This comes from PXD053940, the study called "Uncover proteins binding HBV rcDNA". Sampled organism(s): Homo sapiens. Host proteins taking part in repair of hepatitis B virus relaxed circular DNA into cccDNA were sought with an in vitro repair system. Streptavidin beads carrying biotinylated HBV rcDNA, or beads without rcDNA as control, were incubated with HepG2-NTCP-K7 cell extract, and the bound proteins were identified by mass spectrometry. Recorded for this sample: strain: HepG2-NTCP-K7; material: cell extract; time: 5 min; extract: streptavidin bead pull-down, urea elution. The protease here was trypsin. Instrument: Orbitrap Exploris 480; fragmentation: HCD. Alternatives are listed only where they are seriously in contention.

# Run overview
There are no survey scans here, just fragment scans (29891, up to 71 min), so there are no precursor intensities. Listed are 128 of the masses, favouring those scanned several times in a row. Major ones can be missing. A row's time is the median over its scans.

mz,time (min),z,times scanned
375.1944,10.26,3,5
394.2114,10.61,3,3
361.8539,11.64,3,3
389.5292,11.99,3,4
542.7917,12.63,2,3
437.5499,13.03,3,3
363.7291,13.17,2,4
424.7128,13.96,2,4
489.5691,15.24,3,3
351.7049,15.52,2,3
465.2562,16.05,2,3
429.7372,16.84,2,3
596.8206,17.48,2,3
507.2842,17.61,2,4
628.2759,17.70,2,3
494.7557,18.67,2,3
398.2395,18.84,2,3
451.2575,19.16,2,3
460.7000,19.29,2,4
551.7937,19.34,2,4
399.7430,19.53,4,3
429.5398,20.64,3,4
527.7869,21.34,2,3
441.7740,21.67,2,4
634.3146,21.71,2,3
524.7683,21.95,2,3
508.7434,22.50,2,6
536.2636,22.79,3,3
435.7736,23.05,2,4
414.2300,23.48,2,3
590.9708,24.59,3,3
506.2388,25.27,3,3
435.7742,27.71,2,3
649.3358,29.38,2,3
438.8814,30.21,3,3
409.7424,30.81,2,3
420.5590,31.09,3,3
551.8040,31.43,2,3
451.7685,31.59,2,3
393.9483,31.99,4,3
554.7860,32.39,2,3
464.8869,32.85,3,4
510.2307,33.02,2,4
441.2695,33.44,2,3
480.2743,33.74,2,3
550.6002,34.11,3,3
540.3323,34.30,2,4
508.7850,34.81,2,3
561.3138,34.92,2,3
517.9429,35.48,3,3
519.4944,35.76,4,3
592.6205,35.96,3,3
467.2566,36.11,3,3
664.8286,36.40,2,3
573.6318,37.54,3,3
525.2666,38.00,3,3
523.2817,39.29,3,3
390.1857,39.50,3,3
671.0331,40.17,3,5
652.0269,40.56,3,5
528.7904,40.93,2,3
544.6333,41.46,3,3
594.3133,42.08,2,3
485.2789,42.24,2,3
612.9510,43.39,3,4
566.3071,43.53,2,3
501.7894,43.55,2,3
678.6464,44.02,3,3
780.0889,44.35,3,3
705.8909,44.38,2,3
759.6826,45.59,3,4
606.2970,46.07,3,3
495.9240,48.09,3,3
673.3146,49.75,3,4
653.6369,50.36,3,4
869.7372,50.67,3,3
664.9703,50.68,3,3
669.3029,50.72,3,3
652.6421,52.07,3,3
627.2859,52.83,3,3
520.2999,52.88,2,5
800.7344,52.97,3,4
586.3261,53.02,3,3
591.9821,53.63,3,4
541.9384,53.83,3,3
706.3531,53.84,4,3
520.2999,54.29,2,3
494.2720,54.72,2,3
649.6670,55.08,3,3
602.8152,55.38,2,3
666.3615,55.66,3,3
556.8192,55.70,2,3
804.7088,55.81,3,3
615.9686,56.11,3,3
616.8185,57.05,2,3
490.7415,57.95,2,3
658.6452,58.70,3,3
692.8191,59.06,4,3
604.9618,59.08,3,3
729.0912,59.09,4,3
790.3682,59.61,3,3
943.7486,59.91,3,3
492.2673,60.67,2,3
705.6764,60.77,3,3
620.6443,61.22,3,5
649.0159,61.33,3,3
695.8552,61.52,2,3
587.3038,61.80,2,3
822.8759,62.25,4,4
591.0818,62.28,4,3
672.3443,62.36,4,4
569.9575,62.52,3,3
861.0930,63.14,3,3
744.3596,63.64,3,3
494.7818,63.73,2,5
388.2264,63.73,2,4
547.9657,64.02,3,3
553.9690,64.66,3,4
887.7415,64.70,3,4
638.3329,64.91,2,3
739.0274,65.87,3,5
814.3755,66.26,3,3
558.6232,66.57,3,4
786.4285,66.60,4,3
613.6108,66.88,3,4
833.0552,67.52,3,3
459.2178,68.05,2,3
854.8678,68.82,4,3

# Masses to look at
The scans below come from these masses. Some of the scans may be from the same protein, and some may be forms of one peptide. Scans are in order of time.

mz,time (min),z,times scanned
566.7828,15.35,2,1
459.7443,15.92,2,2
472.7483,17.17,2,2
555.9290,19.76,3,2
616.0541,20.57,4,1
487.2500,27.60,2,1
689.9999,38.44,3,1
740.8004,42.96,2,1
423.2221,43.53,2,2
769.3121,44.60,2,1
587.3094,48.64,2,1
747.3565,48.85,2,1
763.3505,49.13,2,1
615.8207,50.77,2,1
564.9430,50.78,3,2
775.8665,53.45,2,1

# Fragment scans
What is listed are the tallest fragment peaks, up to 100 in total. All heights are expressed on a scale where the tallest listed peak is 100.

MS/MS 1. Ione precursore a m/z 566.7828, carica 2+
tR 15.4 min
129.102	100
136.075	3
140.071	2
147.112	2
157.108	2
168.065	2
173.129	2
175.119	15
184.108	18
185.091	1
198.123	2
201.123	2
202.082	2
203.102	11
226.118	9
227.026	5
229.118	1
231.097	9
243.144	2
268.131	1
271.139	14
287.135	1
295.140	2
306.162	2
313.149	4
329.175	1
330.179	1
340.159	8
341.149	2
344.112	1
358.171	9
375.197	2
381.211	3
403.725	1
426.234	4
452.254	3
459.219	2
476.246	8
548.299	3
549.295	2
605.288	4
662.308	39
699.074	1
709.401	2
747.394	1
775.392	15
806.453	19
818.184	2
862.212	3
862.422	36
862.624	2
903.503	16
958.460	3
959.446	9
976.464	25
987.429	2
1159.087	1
Ions assigned: 175.119 y1+; 375.197 y3+; 476.246 y4+; 605.288 y5+; 662.308 y6+; 775.392 y7+; 862.422 y8+; 976.464 y9+; 271.139 b2+; 358.171 b3+; 157.108 y1-H2O+; 287.135 y2-NH3+; 459.219 y4-NH3+; 959.446 y9-NH3+; 340.159 b3-H2O+; 129.102 a1+; 243.144 a2+; 330.179 a3+; 173.129 SL-CO internal; 201.123 SL internal; 202.082 NS internal; 203.102 ET-CO internal; 231.097 ET internal
Likeliest peptide: [Carbamidomethyl]-VNSLGETAER
ID confidence: 0.85
From: Spectrin alpha chain, non-erythrocytic 1 (SPTAN1, Q13813)

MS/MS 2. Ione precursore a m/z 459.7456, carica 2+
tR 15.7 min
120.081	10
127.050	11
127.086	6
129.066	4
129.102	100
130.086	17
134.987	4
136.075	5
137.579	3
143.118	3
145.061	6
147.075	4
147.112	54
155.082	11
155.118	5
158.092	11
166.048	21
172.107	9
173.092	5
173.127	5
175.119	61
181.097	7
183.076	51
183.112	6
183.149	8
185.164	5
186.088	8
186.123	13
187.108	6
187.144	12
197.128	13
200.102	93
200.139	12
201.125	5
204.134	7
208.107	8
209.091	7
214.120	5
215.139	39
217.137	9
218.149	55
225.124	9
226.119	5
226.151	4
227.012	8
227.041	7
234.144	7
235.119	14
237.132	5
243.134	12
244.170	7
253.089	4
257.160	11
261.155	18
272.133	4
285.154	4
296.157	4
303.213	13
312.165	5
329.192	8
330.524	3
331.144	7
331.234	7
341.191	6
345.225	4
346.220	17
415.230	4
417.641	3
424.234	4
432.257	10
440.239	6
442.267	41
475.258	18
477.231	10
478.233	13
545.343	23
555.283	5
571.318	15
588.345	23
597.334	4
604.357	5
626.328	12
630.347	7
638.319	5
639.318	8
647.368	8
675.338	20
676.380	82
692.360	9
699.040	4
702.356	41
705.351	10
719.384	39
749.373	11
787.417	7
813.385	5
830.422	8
Ions assigned: 175.119 y1+; 346.220 y2+; 475.258 y3+; 588.345 y4+; 719.384 y5+; 200.102 b2+; 331.144 b3+; 158.092 y1-NH3+; 329.192 y2-NH3+; 571.318 y4-NH3+; 702.356 y5-NH3+; 830.422 y6-NH3+; 183.076 b2-NH3+; 172.107 a2+
Likeliest peptide: AQMIEK[Carbamyl]R
ID confidence: 0.90
From: Spectrin alpha chain, non-erythrocytic 1 (SPTAN1, Q13813)

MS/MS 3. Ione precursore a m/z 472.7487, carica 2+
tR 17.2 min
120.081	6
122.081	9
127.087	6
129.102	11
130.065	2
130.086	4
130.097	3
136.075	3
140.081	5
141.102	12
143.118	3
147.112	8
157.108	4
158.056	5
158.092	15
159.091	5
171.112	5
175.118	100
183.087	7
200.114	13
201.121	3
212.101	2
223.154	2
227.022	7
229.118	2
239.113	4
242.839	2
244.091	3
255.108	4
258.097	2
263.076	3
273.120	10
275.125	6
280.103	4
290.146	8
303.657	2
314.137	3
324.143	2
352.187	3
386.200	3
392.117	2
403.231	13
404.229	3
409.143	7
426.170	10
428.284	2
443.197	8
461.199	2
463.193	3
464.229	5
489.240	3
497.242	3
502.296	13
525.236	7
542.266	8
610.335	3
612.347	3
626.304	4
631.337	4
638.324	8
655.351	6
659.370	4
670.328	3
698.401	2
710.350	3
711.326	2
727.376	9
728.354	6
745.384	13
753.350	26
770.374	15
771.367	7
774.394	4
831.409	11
Ions assigned: 175.118 y1+; 290.146 y2+; 403.231 y3+; 502.296 y4+; 631.337 y5+; 745.384 y6+; 200.114 b1+; 443.197 b3+; 542.266 b4+; 655.351 b5+; 770.374 b6+; 157.108 y1-H2O+; 158.092 y1-NH3+; 273.120 y2-NH3+; 386.200 y3-NH3+; 727.376 y6-H2O+; 728.354 y6-NH3+; 426.170 b3-NH3+; 525.236 b4-NH3+; 638.324 b5-NH3+; 753.350 b6-NH3+; 464.229 prec-NH3++; 201.121 EV-CO internal; 229.118 EV internal; 244.091 NE internal
Likeliest peptide: [Carbamyl]-RNEVLDR
ID confidence: 0.90
From: Spectrin alpha chain, non-erythrocytic 1 (SPTAN1, Q13813)

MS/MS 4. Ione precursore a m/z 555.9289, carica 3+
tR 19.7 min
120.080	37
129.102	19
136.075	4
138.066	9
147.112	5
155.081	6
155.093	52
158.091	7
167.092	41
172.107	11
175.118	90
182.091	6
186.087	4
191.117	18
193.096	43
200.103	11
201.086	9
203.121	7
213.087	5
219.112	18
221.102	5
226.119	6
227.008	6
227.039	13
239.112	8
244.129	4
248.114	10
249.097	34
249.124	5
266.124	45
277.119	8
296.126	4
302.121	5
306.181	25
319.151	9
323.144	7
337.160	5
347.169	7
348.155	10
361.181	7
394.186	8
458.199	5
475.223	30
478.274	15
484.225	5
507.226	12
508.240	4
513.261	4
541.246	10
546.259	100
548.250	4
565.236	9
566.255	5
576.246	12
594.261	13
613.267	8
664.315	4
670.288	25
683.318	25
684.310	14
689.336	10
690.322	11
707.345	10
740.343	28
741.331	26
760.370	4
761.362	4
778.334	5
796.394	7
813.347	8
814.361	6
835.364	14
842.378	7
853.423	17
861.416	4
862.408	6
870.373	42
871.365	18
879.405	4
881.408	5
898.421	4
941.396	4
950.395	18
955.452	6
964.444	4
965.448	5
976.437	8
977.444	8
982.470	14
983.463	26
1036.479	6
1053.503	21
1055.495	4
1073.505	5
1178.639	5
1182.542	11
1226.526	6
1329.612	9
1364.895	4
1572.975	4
Ions assigned: 175.118 y1+; 361.181 y3+; 475.223 y4+; 546.259 y5+; 683.318 y6+; 796.394 y7+; 982.470 y8+; 1053.503 y9+; 1182.542 y10+; 1329.612 y11+; 266.124 b2+; 337.160 b3+; 484.225 b4+; 613.267 b5+; 684.310 b6+; 870.373 b7+; 983.463 b8+; 158.091 y1-NH3+; 458.199 y4-NH3+; 964.444 y8-H2O+; 1036.479 y9-NH3+; 248.114 b2-H2O+; 249.097 b2-NH3+; 319.151 b3-H2O+; 965.448 b8-H2O+; 842.378 a7+; 955.452 a8+; 172.107 QA-CO internal; 186.087 AN internal; 191.117 AF-CO internal; 200.103 QA internal; 201.086 EA internal; 219.112 AF internal; 249.124 FE-CO internal; 277.119 FE internal; 323.144 HAN internal; 347.169 QAF internal; 348.155 AFE internal; 120.080 imm(F)
Likeliest peptide: HQAFEAE[Carbamidomethyl]LHANADR
ID confidence: 0.45
Other contenders: HQAFEAELH[Carbamidomethyl]ANADR - 0.25
Localization is not certain.
From: Spectrin alpha chain, non-erythrocytic 1 (SPTAN1, Q13813), if the peptide is right

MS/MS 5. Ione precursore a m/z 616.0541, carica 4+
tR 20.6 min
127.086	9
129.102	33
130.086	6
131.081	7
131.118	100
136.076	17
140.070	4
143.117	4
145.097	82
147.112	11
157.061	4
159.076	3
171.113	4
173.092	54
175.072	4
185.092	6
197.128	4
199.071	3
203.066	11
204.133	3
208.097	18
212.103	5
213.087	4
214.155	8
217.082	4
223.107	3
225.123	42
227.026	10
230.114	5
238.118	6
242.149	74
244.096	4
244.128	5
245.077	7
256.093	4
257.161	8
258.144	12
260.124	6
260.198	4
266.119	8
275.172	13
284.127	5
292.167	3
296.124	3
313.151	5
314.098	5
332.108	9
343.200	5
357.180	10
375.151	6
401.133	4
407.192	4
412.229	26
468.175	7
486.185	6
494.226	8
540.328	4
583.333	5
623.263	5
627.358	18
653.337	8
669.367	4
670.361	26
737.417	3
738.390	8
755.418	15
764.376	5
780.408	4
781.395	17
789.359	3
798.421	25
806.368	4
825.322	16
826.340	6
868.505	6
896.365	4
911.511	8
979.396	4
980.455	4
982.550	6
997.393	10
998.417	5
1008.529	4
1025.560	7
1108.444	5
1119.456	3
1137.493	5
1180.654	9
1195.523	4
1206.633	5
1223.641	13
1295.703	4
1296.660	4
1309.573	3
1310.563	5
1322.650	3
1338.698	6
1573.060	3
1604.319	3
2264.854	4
Ions assigned: 147.112 y1+; 275.172 y2+; 412.229 y3+; 583.333 y4+; 292.167 y4++; 670.361 y5+; 798.421 y6+; 911.511 y7+; 1025.560 y8+; 1223.641 y10+; 1338.698 y11+; 242.149 b2+; 343.200 b3+; 129.102 y1-H2O+; 130.086 y1-NH3+; 257.161 y2-H2O+; 258.144 y2-NH3+; 653.337 y5-NH3+; 780.408 y6-H2O+; 781.395 y6-NH3+; 1008.529 y8-NH3+; 1206.633 y10-NH3+; 225.123 b2-NH3+; 214.155 a2+; 260.124 TAS internal; 313.151 PTN internal; 314.098 SDE-H2O internal; 332.108 SDE internal; 375.151 TASD internal; 407.192 YKD internal; 494.226 SYKD internal; 136.076 imm(Y)
Likeliest peptide: LQTASDESYKDPTNIQSK[Carbamyl]HQK
ID confidence: 0.90
From: Spectrin alpha chain, non-erythrocytic 1 (SPTAN1, Q13813)

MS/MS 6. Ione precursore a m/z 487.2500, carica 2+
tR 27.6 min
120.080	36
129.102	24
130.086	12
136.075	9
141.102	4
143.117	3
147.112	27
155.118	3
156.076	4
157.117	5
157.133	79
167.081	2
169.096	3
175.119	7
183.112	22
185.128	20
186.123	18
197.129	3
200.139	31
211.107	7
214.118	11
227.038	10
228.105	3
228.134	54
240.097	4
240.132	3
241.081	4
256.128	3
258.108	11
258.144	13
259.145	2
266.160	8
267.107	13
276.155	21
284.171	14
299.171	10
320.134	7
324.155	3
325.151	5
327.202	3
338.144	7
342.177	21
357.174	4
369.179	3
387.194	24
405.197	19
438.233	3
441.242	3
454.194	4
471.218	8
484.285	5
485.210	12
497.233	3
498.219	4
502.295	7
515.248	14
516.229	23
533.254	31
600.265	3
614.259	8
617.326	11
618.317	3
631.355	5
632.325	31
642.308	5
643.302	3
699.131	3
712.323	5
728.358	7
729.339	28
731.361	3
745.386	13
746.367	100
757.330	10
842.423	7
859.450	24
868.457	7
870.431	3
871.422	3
Ions assigned: 147.112 y1+; 276.155 y2+; 405.197 y3+; 533.254 y4+; 632.325 y5+; 746.367 y6+; 859.450 y7+; 228.134 b2+; 342.177 b3+; 441.242 b4+; 129.102 y1-H2O+; 130.086 y1-NH3+; 258.144 y2-H2O+; 515.248 y4-H2O+; 516.229 y4-NH3+; 728.358 y6-H2O+; 729.339 y6-NH3+; 842.423 y7-NH3+; 325.151 b3-NH3+; 200.139 a2+; 186.123 NV-CO internal; 214.118 NV internal; 240.097 QE-H2O internal; 258.108 QE internal; 327.202 INV internal; 357.174 VQE internal; 471.218 NVQE internal
Likeliest peptide: [Carbamyl]-AINVQEEK
ID confidence: 0.80
From: Spectrin alpha chain, non-erythrocytic 1 (SPTAN1, Q13813), if the peptide is right

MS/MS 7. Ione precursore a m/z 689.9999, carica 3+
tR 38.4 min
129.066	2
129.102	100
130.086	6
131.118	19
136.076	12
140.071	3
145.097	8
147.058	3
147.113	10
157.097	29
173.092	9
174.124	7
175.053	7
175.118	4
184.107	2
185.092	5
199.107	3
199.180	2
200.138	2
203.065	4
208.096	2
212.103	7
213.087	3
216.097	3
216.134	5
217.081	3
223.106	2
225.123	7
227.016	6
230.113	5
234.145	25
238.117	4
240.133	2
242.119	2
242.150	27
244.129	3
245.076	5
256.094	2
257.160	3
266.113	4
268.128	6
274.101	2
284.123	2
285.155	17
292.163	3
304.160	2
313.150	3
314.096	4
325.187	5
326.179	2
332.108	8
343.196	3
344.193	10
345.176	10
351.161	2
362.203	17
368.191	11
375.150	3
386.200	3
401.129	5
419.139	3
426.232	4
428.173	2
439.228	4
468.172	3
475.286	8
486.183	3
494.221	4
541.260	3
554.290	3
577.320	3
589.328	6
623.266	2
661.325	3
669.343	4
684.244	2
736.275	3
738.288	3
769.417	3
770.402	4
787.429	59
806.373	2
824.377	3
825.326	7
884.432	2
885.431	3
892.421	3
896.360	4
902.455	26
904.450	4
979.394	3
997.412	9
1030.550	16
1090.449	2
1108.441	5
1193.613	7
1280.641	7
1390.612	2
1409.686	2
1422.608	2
Ions assigned: 147.113 y1+; 234.145 y2+; 362.203 y3+; 475.286 y4+; 589.328 y5+; 787.429 y7+; 902.455 y8+; 1030.550 y9+; 1193.613 y10+; 1280.641 y11+; 1409.686 y12+; 806.373 y14++; 892.421 y16++; 157.097 b1+; 285.155 b2+; 386.200 b3+; 130.086 y1-NH3+; 216.134 y2-H2O+; 344.193 y3-H2O+; 345.176 y3-NH3+; 173.092 y3-NH3++; 769.417 y7-H2O+; 770.402 y7-NH3+; 885.431 y8-NH3+; 268.128 b2-NH3+; 368.191 b3-H2O+; 439.228 b4-H2O+; 129.102 a1+; 257.160 a2+; 185.092 DP-CO internal; 199.107 PT internal; 203.065 SD internal; 212.103 QT-H2O internal; 213.087 DP internal; 216.097 TN internal; 217.081 ES internal; 230.113 QT internal; 242.150 IQ internal; 244.129 KD internal; 245.076 DE internal; 256.094 ASD-H2O internal; 274.101 ASD internal; 292.163 YK internal; 313.150 PTN internal; 314.096 SDE-H2O internal; 332.108 SDE internal; 375.150 TASD internal; 419.139 SDES internal; 426.232 PTNI internal; 428.173 DPTN internal; 494.221 SYKD internal; 554.290 PTNIQ internal; 136.076 imm(Y)
Likeliest peptide: [Carbamyl]-LQTASDESYKDPTNIQSK
ID confidence: 0.85
From: Spectrin alpha chain, non-erythrocytic 1 (SPTAN1, Q13813)

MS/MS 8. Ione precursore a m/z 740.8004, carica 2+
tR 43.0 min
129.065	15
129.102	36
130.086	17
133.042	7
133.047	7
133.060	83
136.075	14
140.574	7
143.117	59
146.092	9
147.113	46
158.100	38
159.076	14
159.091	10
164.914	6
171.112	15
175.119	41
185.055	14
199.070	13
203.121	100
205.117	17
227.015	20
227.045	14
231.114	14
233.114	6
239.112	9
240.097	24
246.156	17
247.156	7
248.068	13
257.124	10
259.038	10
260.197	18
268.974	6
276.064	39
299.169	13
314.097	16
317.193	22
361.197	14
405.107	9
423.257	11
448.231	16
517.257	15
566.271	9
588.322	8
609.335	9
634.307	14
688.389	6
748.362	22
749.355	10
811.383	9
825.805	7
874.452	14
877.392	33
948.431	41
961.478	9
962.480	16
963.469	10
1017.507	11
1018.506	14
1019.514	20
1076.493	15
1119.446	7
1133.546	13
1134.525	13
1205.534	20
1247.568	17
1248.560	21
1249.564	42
Ions assigned: 175.119 y1+; 246.156 y2+; 317.193 y3+; 448.231 y4+; 634.307 y5+; 748.362 y6+; 877.392 y7+; 948.431 y8+; 1076.493 y9+; 1205.534 y10+; 276.064 b2+; 405.107 b3+; 248.068 a2+; 133.042 imm(C(cam)); 159.091 imm(W)
Likeliest peptide: DC[Carbamidomethyl]EQAENWMAAR
ID confidence: 0.99
From: Spectrin alpha chain, non-erythrocytic 1 (SPTAN1, Q13813)

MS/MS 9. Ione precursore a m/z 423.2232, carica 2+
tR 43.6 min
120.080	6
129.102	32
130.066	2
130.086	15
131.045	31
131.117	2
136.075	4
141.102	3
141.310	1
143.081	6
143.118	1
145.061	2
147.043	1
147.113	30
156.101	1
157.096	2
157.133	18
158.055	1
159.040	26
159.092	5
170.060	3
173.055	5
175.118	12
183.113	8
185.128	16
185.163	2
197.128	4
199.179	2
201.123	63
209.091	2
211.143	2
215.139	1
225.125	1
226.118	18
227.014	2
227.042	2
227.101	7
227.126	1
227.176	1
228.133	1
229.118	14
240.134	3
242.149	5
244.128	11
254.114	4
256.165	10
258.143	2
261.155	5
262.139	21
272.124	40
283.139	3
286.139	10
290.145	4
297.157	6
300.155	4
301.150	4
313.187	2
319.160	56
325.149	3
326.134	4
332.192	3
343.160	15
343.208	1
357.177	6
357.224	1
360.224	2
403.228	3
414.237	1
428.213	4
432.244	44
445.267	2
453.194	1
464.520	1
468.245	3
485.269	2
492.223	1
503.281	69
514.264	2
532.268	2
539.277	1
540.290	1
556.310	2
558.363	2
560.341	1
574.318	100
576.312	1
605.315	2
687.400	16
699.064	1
Ions assigned: 147.113 y1+; 262.139 y2+; 319.160 y3+; 432.244 y4+; 503.281 y5+; 574.318 y6+; 687.400 y7+; 159.040 b1+; 272.124 b2+; 343.160 b3+; 129.102 y1-H2O+; 130.086 y1-NH3+; 301.150 y3-H2O+; 414.237 y4-H2O+; 485.269 y5-H2O+; 556.310 y6-H2O+; 254.114 b2-H2O+; 325.149 b3-H2O+; 131.045 a1+; 244.128 a2+; 143.081 AA internal; 145.061 GD-CO internal; 157.133 LA-CO internal; 173.055 GD internal; 185.128 LA internal; 242.149 ALG internal; 256.165 LAA internal; 286.139 LGD internal; 313.187 AALG internal; 357.177 ALGD internal
Likeliest peptide: [Carbamyl]-DLAALGDK
ID confidence: 0.90
From: Spectrin alpha chain, non-erythrocytic 1 (SPTAN1, Q13813)

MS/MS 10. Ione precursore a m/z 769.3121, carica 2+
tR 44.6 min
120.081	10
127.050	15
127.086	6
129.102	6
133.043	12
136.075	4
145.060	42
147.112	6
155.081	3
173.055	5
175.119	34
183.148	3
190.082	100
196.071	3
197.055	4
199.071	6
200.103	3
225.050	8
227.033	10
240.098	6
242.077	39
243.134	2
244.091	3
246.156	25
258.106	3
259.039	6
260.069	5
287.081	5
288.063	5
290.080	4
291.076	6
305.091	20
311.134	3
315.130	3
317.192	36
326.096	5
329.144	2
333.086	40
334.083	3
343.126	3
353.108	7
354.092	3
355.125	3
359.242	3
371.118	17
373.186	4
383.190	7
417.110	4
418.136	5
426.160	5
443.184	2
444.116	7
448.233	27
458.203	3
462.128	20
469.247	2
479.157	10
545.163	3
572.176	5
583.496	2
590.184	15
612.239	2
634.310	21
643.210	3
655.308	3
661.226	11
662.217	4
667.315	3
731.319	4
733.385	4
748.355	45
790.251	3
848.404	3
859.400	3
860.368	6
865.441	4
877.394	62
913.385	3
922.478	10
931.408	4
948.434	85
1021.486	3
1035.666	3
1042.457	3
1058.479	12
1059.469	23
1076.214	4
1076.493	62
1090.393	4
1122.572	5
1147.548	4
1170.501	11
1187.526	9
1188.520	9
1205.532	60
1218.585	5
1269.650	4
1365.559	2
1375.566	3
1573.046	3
Against scan 8, this peptide measures about 57.02 Da heavier. Shared peaks include that scan's y3+, y4+, y5+, y6+, y7+, y8+, y9+ and y10+. Moved by the same mass: scan 8's b2+ to 333.086, b3+ to 462.128.
Ions assigned: 175.119 y1+; 246.156 y2+; 317.192 y3+; 448.233 y4+; 634.310 y5+; 748.355 y6+; 877.394 y7+; 948.434 y8+; 1076.493 y9+; 1205.532 y10+; 1365.559 y11+; 173.055 b1+; 333.086 b2+; 462.128 b3+; 590.184 b4+; 661.226 b5+; 1090.393 b8+; 860.368 y7-NH3+; 931.408 y8-NH3+; 1058.479 y9-H2O+; 1059.469 y9-NH3+; 1187.526 y10-H2O+; 444.116 b3-H2O+; 572.176 b4-H2O+; 643.210 b5-H2O+; 145.060 a1+; 305.091 a2+; 200.103 QA internal; 240.098 EQ-H2O internal; 244.091 EN internal; 258.106 EQ internal; 290.080 C[Carbamidomethyl]E internal; 311.134 EQA-H2O internal; 315.130 AEN internal; 329.144 EQA internal; 418.136 C[Carbamidomethyl]EQ internal; 133.043 imm(C(cam)); 1188.520 y10-H2O+ M+1
Likeliest peptide: [Carbamidomethyl]-DC[Carbamidomethyl]EQAENWMAAR
ID confidence: 0.80
Other contenders: D[Carbamidomethyl]C[Carbamidomethyl]EQAENWMAAR - 0.10
Localization is not certain.
From: Spectrin alpha chain, non-erythrocytic 1 (SPTAN1, Q13813)

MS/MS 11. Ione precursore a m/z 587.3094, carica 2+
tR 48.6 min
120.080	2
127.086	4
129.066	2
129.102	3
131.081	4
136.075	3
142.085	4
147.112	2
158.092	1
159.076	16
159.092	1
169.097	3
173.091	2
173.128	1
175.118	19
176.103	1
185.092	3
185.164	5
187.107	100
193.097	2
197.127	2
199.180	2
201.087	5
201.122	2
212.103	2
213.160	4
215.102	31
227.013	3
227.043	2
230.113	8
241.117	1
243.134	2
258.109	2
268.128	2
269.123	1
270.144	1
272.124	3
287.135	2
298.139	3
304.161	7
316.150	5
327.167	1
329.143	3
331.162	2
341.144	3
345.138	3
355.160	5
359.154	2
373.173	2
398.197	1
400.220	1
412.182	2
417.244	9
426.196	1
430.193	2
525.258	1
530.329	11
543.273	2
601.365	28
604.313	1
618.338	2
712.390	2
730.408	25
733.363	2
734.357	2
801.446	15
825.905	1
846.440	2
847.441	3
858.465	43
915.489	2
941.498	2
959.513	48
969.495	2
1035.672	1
Ions assigned: 175.118 y1+; 304.161 y2+; 417.244 y3+; 530.329 y4+; 601.365 y5+; 730.408 y6+; 801.446 y7+; 858.465 y8+; 959.513 y9+; 215.102 b2+; 316.150 b3+; 373.173 b4+; 158.092 y1-NH3+; 287.135 y2-NH3+; 400.220 y3-NH3+; 712.390 y6-H2O+; 941.498 y9-H2O+; 298.139 b3-H2O+; 355.160 b4-H2O+; 426.196 b5-H2O+; 187.107 a2+; 129.066 GA internal; 131.081 TG-CO internal; 159.076 TG internal; 173.091 AE-CO internal; 173.128 VT-CO internal; 201.087 AE internal; 201.122 VT internal; 212.103 TGA-H2O internal; 230.113 TGA internal; 243.134 LE internal; 258.109 GAE internal; 272.124 AEA internal; 329.143 GAEA internal; 359.154 TGAE internal
Likeliest peptide: DVTGAEALLER
ID confidence: 0.99
From: Spectrin alpha chain, non-erythrocytic 1 (SPTAN1, Q13813)

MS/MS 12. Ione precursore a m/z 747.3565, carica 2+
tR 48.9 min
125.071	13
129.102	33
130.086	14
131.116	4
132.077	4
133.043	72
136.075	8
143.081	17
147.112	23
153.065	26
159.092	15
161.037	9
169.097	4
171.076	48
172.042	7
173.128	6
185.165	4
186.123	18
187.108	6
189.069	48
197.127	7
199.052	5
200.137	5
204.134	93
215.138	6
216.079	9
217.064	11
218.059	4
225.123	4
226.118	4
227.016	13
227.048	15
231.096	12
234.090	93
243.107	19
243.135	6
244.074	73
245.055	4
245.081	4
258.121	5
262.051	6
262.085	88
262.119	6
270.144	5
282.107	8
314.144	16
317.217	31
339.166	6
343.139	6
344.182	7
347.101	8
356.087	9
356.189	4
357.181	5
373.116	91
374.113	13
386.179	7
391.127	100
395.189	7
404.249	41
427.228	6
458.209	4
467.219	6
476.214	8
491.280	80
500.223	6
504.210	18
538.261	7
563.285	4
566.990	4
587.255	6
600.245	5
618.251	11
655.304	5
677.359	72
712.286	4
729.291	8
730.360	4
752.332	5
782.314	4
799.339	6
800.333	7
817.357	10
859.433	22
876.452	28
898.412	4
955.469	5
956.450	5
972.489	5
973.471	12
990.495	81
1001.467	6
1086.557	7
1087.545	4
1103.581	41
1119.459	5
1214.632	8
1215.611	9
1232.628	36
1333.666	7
Ions assigned: 147.112 y1+; 204.134 y2+; 317.217 y3+; 404.249 y4+; 491.280 y5+; 677.359 y6+; 876.452 y8+; 990.495 y9+; 1103.581 y10+; 1232.628 y11+; 1333.666 y12+; 262.085 b2+; 391.127 b3+; 504.210 b4+; 618.251 b5+; 129.102 y1-H2O+; 130.086 y1-NH3+; 186.123 y2-H2O+; 187.108 y2-NH3+; 859.433 y8-NH3+; 972.489 y9-H2O+; 973.471 y9-NH3+; 1086.557 y10-NH3+; 244.074 b2-H2O+; 373.116 b3-H2O+; 600.245 b5-H2O+; 729.291 b6-NH3+; 799.339 b7-H2O+; 133.043 a1+; 234.090 a2+; 476.214 a4+; 215.138 EL-CO internal; 225.123 EL-H2O internal; 231.096 TE internal; 243.107 NQ internal; 243.135 EL internal; 258.121 AW internal; 314.144 NQA internal; 344.182 TEL internal; 356.189 LNQ internal; 386.179 QAW internal; 427.228 LNQA internal; 500.223 NQAW internal; 159.092 imm(W)
Likeliest peptide: C[Carbamidomethyl]TELNQAWSSLGK
ID confidence: 0.99
From: Spectrin alpha chain, non-erythrocytic 1 (SPTAN1, Q13813)

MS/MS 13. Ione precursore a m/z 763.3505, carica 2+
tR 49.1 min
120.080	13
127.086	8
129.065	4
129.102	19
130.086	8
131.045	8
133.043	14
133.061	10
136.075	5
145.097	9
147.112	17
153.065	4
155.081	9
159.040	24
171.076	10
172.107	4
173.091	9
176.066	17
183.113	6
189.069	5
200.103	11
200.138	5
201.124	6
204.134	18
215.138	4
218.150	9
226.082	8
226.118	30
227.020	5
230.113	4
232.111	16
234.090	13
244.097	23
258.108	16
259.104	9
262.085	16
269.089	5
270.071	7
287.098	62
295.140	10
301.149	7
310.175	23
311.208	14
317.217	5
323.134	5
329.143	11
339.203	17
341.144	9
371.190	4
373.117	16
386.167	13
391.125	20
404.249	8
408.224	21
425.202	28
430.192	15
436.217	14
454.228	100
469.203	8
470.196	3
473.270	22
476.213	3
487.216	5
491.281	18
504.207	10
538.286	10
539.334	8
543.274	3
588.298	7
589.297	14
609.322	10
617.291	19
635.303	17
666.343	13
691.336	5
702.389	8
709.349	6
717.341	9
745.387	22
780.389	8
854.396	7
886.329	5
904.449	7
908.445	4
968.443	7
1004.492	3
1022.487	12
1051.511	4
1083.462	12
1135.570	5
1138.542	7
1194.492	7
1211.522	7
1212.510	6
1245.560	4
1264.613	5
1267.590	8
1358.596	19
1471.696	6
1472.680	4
Against scan 12, this peptide measures about 31.99 Da heavier. Shared peaks include scan 12's b2+, b3+, b4+, y1+, y2+, y3+, y4+ and y5+. Moved by the same mass: that scan's y6+ to 709.349, y8+ to 908.445, y9+ to 1022.487, y10+ to 1135.570, y11+ to 1264.613.
Ions assigned: 147.112 y1+; 204.134 y2+; 317.217 y3+; 404.249 y4+; 491.281 y5+; 709.349 y6+; 780.389 y7+; 908.445 y8+; 1022.487 y9+; 1135.570 y10+; 1264.613 y11+; 262.085 b2+; 391.125 b3+; 504.207 b4+; 129.102 y1-H2O+; 130.086 y1-NH3+; 473.270 y5-H2O+; 691.336 y6-H2O+; 373.117 b3-H2O+; 133.043 a1+; 234.090 a2+; 476.213 a4+
Likeliest peptide: C[Carbamidomethyl]TELNQAW[Dioxidation]SSLGK
ID confidence: 0.90
From: Spectrin alpha chain, non-erythrocytic 1 (SPTAN1, Q13813)

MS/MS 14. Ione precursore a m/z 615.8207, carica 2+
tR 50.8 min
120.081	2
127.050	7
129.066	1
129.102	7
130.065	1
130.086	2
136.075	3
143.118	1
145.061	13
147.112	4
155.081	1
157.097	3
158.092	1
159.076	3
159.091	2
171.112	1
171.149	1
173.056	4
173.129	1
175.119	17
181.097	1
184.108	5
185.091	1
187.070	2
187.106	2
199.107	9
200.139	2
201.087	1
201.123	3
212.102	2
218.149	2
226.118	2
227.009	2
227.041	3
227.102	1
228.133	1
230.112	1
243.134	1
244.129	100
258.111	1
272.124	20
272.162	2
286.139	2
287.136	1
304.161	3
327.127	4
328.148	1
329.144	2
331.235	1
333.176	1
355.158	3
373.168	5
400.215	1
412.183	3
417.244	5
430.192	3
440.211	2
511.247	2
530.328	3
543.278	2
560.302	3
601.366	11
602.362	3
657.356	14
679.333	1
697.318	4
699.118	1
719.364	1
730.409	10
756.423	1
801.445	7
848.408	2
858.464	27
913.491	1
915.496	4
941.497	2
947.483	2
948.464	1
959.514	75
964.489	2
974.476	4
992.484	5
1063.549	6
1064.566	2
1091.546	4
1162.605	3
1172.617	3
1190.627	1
Compared with scan 11, the neutral mass is about 57.02 Da heavier. Recurring here: scan 11's y2+, y3+, y4+, y5+, y6+, y7+, y8+ and y9+. Shifted by that mass: scan 11's b2+ to 272.124, b3+ to 373.168, b4+ to 430.192.
Ions assigned: 175.119 y1+; 304.161 y2+; 417.244 y3+; 530.328 y4+; 601.366 y5+; 730.409 y6+; 801.445 y7+; 858.464 y8+; 959.514 y9+; 173.056 b1+; 272.124 b2+; 373.168 b3+; 430.192 b4+; 158.092 y1-NH3+; 287.136 y2-NH3+; 400.215 y3-NH3+; 941.497 y9-H2O+; 355.158 b3-H2O+; 412.183 b4-H2O+; 145.061 a1+; 244.129 a2+; 129.066 GA internal; 159.076 TG internal; 173.129 VT-CO internal; 201.087 AE internal; 201.123 VT internal; 212.102 TGA-H2O internal; 230.112 TGA internal; 243.134 LE internal; 329.144 GAEA internal
Likeliest peptide: [Carbamidomethyl]-DVTGAEALLER
ID confidence: 0.80
Other contenders: D[Carbamidomethyl]VTGAEALLER - 0.05
Localization is not certain.
From: Spectrin alpha chain, non-erythrocytic 1 (SPTAN1, Q13813)

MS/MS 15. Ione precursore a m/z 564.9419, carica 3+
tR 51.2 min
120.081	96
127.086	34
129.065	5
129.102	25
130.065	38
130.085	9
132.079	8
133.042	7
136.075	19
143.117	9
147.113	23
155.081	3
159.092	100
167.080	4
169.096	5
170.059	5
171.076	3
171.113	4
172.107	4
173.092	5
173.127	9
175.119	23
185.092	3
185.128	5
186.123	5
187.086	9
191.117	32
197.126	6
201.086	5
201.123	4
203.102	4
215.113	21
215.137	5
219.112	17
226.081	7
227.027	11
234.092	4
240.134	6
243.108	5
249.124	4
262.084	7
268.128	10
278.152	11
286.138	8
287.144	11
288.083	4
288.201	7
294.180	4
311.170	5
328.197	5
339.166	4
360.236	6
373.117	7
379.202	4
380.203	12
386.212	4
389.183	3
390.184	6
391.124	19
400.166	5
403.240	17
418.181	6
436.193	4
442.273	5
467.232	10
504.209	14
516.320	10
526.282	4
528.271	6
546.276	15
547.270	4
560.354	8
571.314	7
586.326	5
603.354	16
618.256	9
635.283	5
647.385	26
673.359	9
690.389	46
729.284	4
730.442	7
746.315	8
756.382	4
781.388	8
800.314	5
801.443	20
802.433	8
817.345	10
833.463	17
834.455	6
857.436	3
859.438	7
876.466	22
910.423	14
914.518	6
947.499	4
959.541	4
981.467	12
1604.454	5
Relative to scan 12, the neutral mass is about 199.11 Da heavier. The peaks in common include that scan's b2+, b3+, b4+ and b5+. Moved by the same mass: scan 12's y2+ to 403.240 (y3+ here), y3+ to 516.320 (y4+ here), y4+ to 603.354 (y5+ here), y5+ to 690.389 (y6+ here), y6+ to 876.466 (y7+ here).
Ions assigned: 175.119 y1+; 403.240 y3+; 516.320 y4+; 603.354 y5+; 690.389 y6+; 876.466 y7+; 947.499 y8+; 262.084 b2+; 391.124 b3+; 504.209 b4+; 618.256 b5+; 746.315 b6+; 817.345 b7+; 386.212 y3-NH3+; 586.326 y5-NH3+; 673.359 y6-NH3+; 859.438 y7-NH3+; 373.117 b3-H2O+; 729.284 b6-NH3+; 800.314 b7-NH3+; 133.042 a1+; 234.092 a2+; 159.092 imm(W)
Likeliest peptide: C[Carbamidomethyl]TELNQAWSSLGK[Carbamyl]R
ID confidence: 0.90
From: Spectrin alpha chain, non-erythrocytic 1 (SPTAN1, Q13813)

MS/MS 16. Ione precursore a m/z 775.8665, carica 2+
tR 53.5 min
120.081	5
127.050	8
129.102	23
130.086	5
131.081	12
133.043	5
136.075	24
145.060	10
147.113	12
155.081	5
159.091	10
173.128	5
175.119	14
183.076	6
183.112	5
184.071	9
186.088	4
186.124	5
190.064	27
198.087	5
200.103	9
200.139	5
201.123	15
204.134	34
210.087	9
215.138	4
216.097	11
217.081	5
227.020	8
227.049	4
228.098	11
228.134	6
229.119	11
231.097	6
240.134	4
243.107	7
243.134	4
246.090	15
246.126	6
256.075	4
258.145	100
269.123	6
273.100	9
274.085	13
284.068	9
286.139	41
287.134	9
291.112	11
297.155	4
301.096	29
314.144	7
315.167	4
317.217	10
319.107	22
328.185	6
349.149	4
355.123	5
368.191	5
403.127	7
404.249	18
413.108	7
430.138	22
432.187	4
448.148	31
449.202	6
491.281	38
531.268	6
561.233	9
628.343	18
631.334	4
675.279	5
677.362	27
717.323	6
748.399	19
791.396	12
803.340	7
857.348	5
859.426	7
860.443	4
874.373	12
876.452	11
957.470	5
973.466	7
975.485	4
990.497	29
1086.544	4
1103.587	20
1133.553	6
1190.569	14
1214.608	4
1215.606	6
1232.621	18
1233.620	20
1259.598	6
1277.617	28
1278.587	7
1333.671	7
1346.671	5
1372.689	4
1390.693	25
Relative to scan 12, this peptide measures about 57.02 Da heavier. The peaks in common include that scan's y4+, y5+, y6+, y8+, y9+, y10+, y11+ and y12+. Shifted by that mass: that scan's b2+ to 319.107, b3+ to 448.148, b4+ to 561.233, b5+ to 675.279.
Ions assigned: 147.113 y1+; 204.134 y2+; 317.217 y3+; 404.249 y4+; 491.281 y5+; 677.362 y6+; 748.399 y7+; 876.452 y8+; 990.497 y9+; 1103.587 y10+; 1232.621 y11+; 1333.671 y12+; 319.107 b2+; 448.148 b3+; 561.233 b4+; 675.279 b5+; 803.340 b6+; 874.373 b7+; 129.102 y1-H2O+; 130.086 y1-NH3+; 186.124 y2-H2O+; 859.426 y8-NH3+; 973.466 y9-NH3+; 1086.544 y10-NH3+; 1214.608 y11-H2O+; 1215.606 y11-NH3+; 301.096 b2-H2O+; 430.138 b3-H2O+; 857.348 b7-NH3+; 190.064 a1+; 291.112 a2+; 240.134 SLG-H2O internal; 258.145 SLG internal; 314.144 NQA internal; 432.187 AWSS internal; 133.043 imm(C(cam)); 159.091 imm(W); 1233.620 y11+ M+1
Likeliest peptide: [Carbamidomethyl]-C[Carbamidomethyl]TELNQAWSSLGK
ID confidence: 0.70
From: Spectrin alpha chain, non-erythrocytic 1 (SPTAN1, Q13813), if the peptide is right

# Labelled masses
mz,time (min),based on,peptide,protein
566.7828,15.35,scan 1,[Carbamidomethyl]-VNSLGETAER,SPTAN1
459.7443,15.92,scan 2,AQMIEK[Carbamyl]R,SPTAN1
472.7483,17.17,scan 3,[Carbamyl]-RNEVLDR,SPTAN1
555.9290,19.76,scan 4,HQAFEAE[Carbamidomethyl]LHANADR (only a guess),"SPTAN1, if the peptide is right"
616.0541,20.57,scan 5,LQTASDESYKDPTNIQSK[Carbamyl]HQK,SPTAN1
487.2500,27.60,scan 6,[Carbamyl]-AINVQEEK (uncertain),"SPTAN1, if the peptide is right"
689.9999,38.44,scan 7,[Carbamyl]-LQTASDESYKDPTNIQSK,SPTAN1
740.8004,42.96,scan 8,DC[Carbamidomethyl]EQAENWMAAR,SPTAN1
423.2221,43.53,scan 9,[Carbamyl]-DLAALGDK,SPTAN1
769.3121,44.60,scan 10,[Carbamidomethyl]-DC[Carbamidomethyl]EQAENWMAAR (site uncertain),SPTAN1
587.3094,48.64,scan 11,DVTGAEALLER,SPTAN1
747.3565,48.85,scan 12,C[Carbamidomethyl]TELNQAWSSLGK,SPTAN1
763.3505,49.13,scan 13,C[Carbamidomethyl]TELNQAW[Dioxidation]SSLGK,SPTAN1
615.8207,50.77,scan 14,[Carbamidomethyl]-DVTGAEALLER (site uncertain),SPTAN1
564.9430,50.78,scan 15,C[Carbamidomethyl]TELNQAWSSLGK[Carbamyl]R,SPTAN1
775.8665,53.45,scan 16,[Carbamidomethyl]-C[Carbamidomethyl]TELNQAWSSLGK (uncertain),"SPTAN1, if the peptide is right"

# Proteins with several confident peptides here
- Scans 1, 2, 3, 5, 7, 8, 9, 10, 11, 12, 13, 14 and 15: 10 peptides of Spectrin alpha chain, non-erythrocytic 1 (SPTAN1, Q13813). These scans cover residues 1281-1298, 1314-1327, 1370-1380, 1453-1464, 1526-1532, 1538-1544 and 1571-1591 of its 2472 residues. Scans 4, 6 and 16 may belong here too.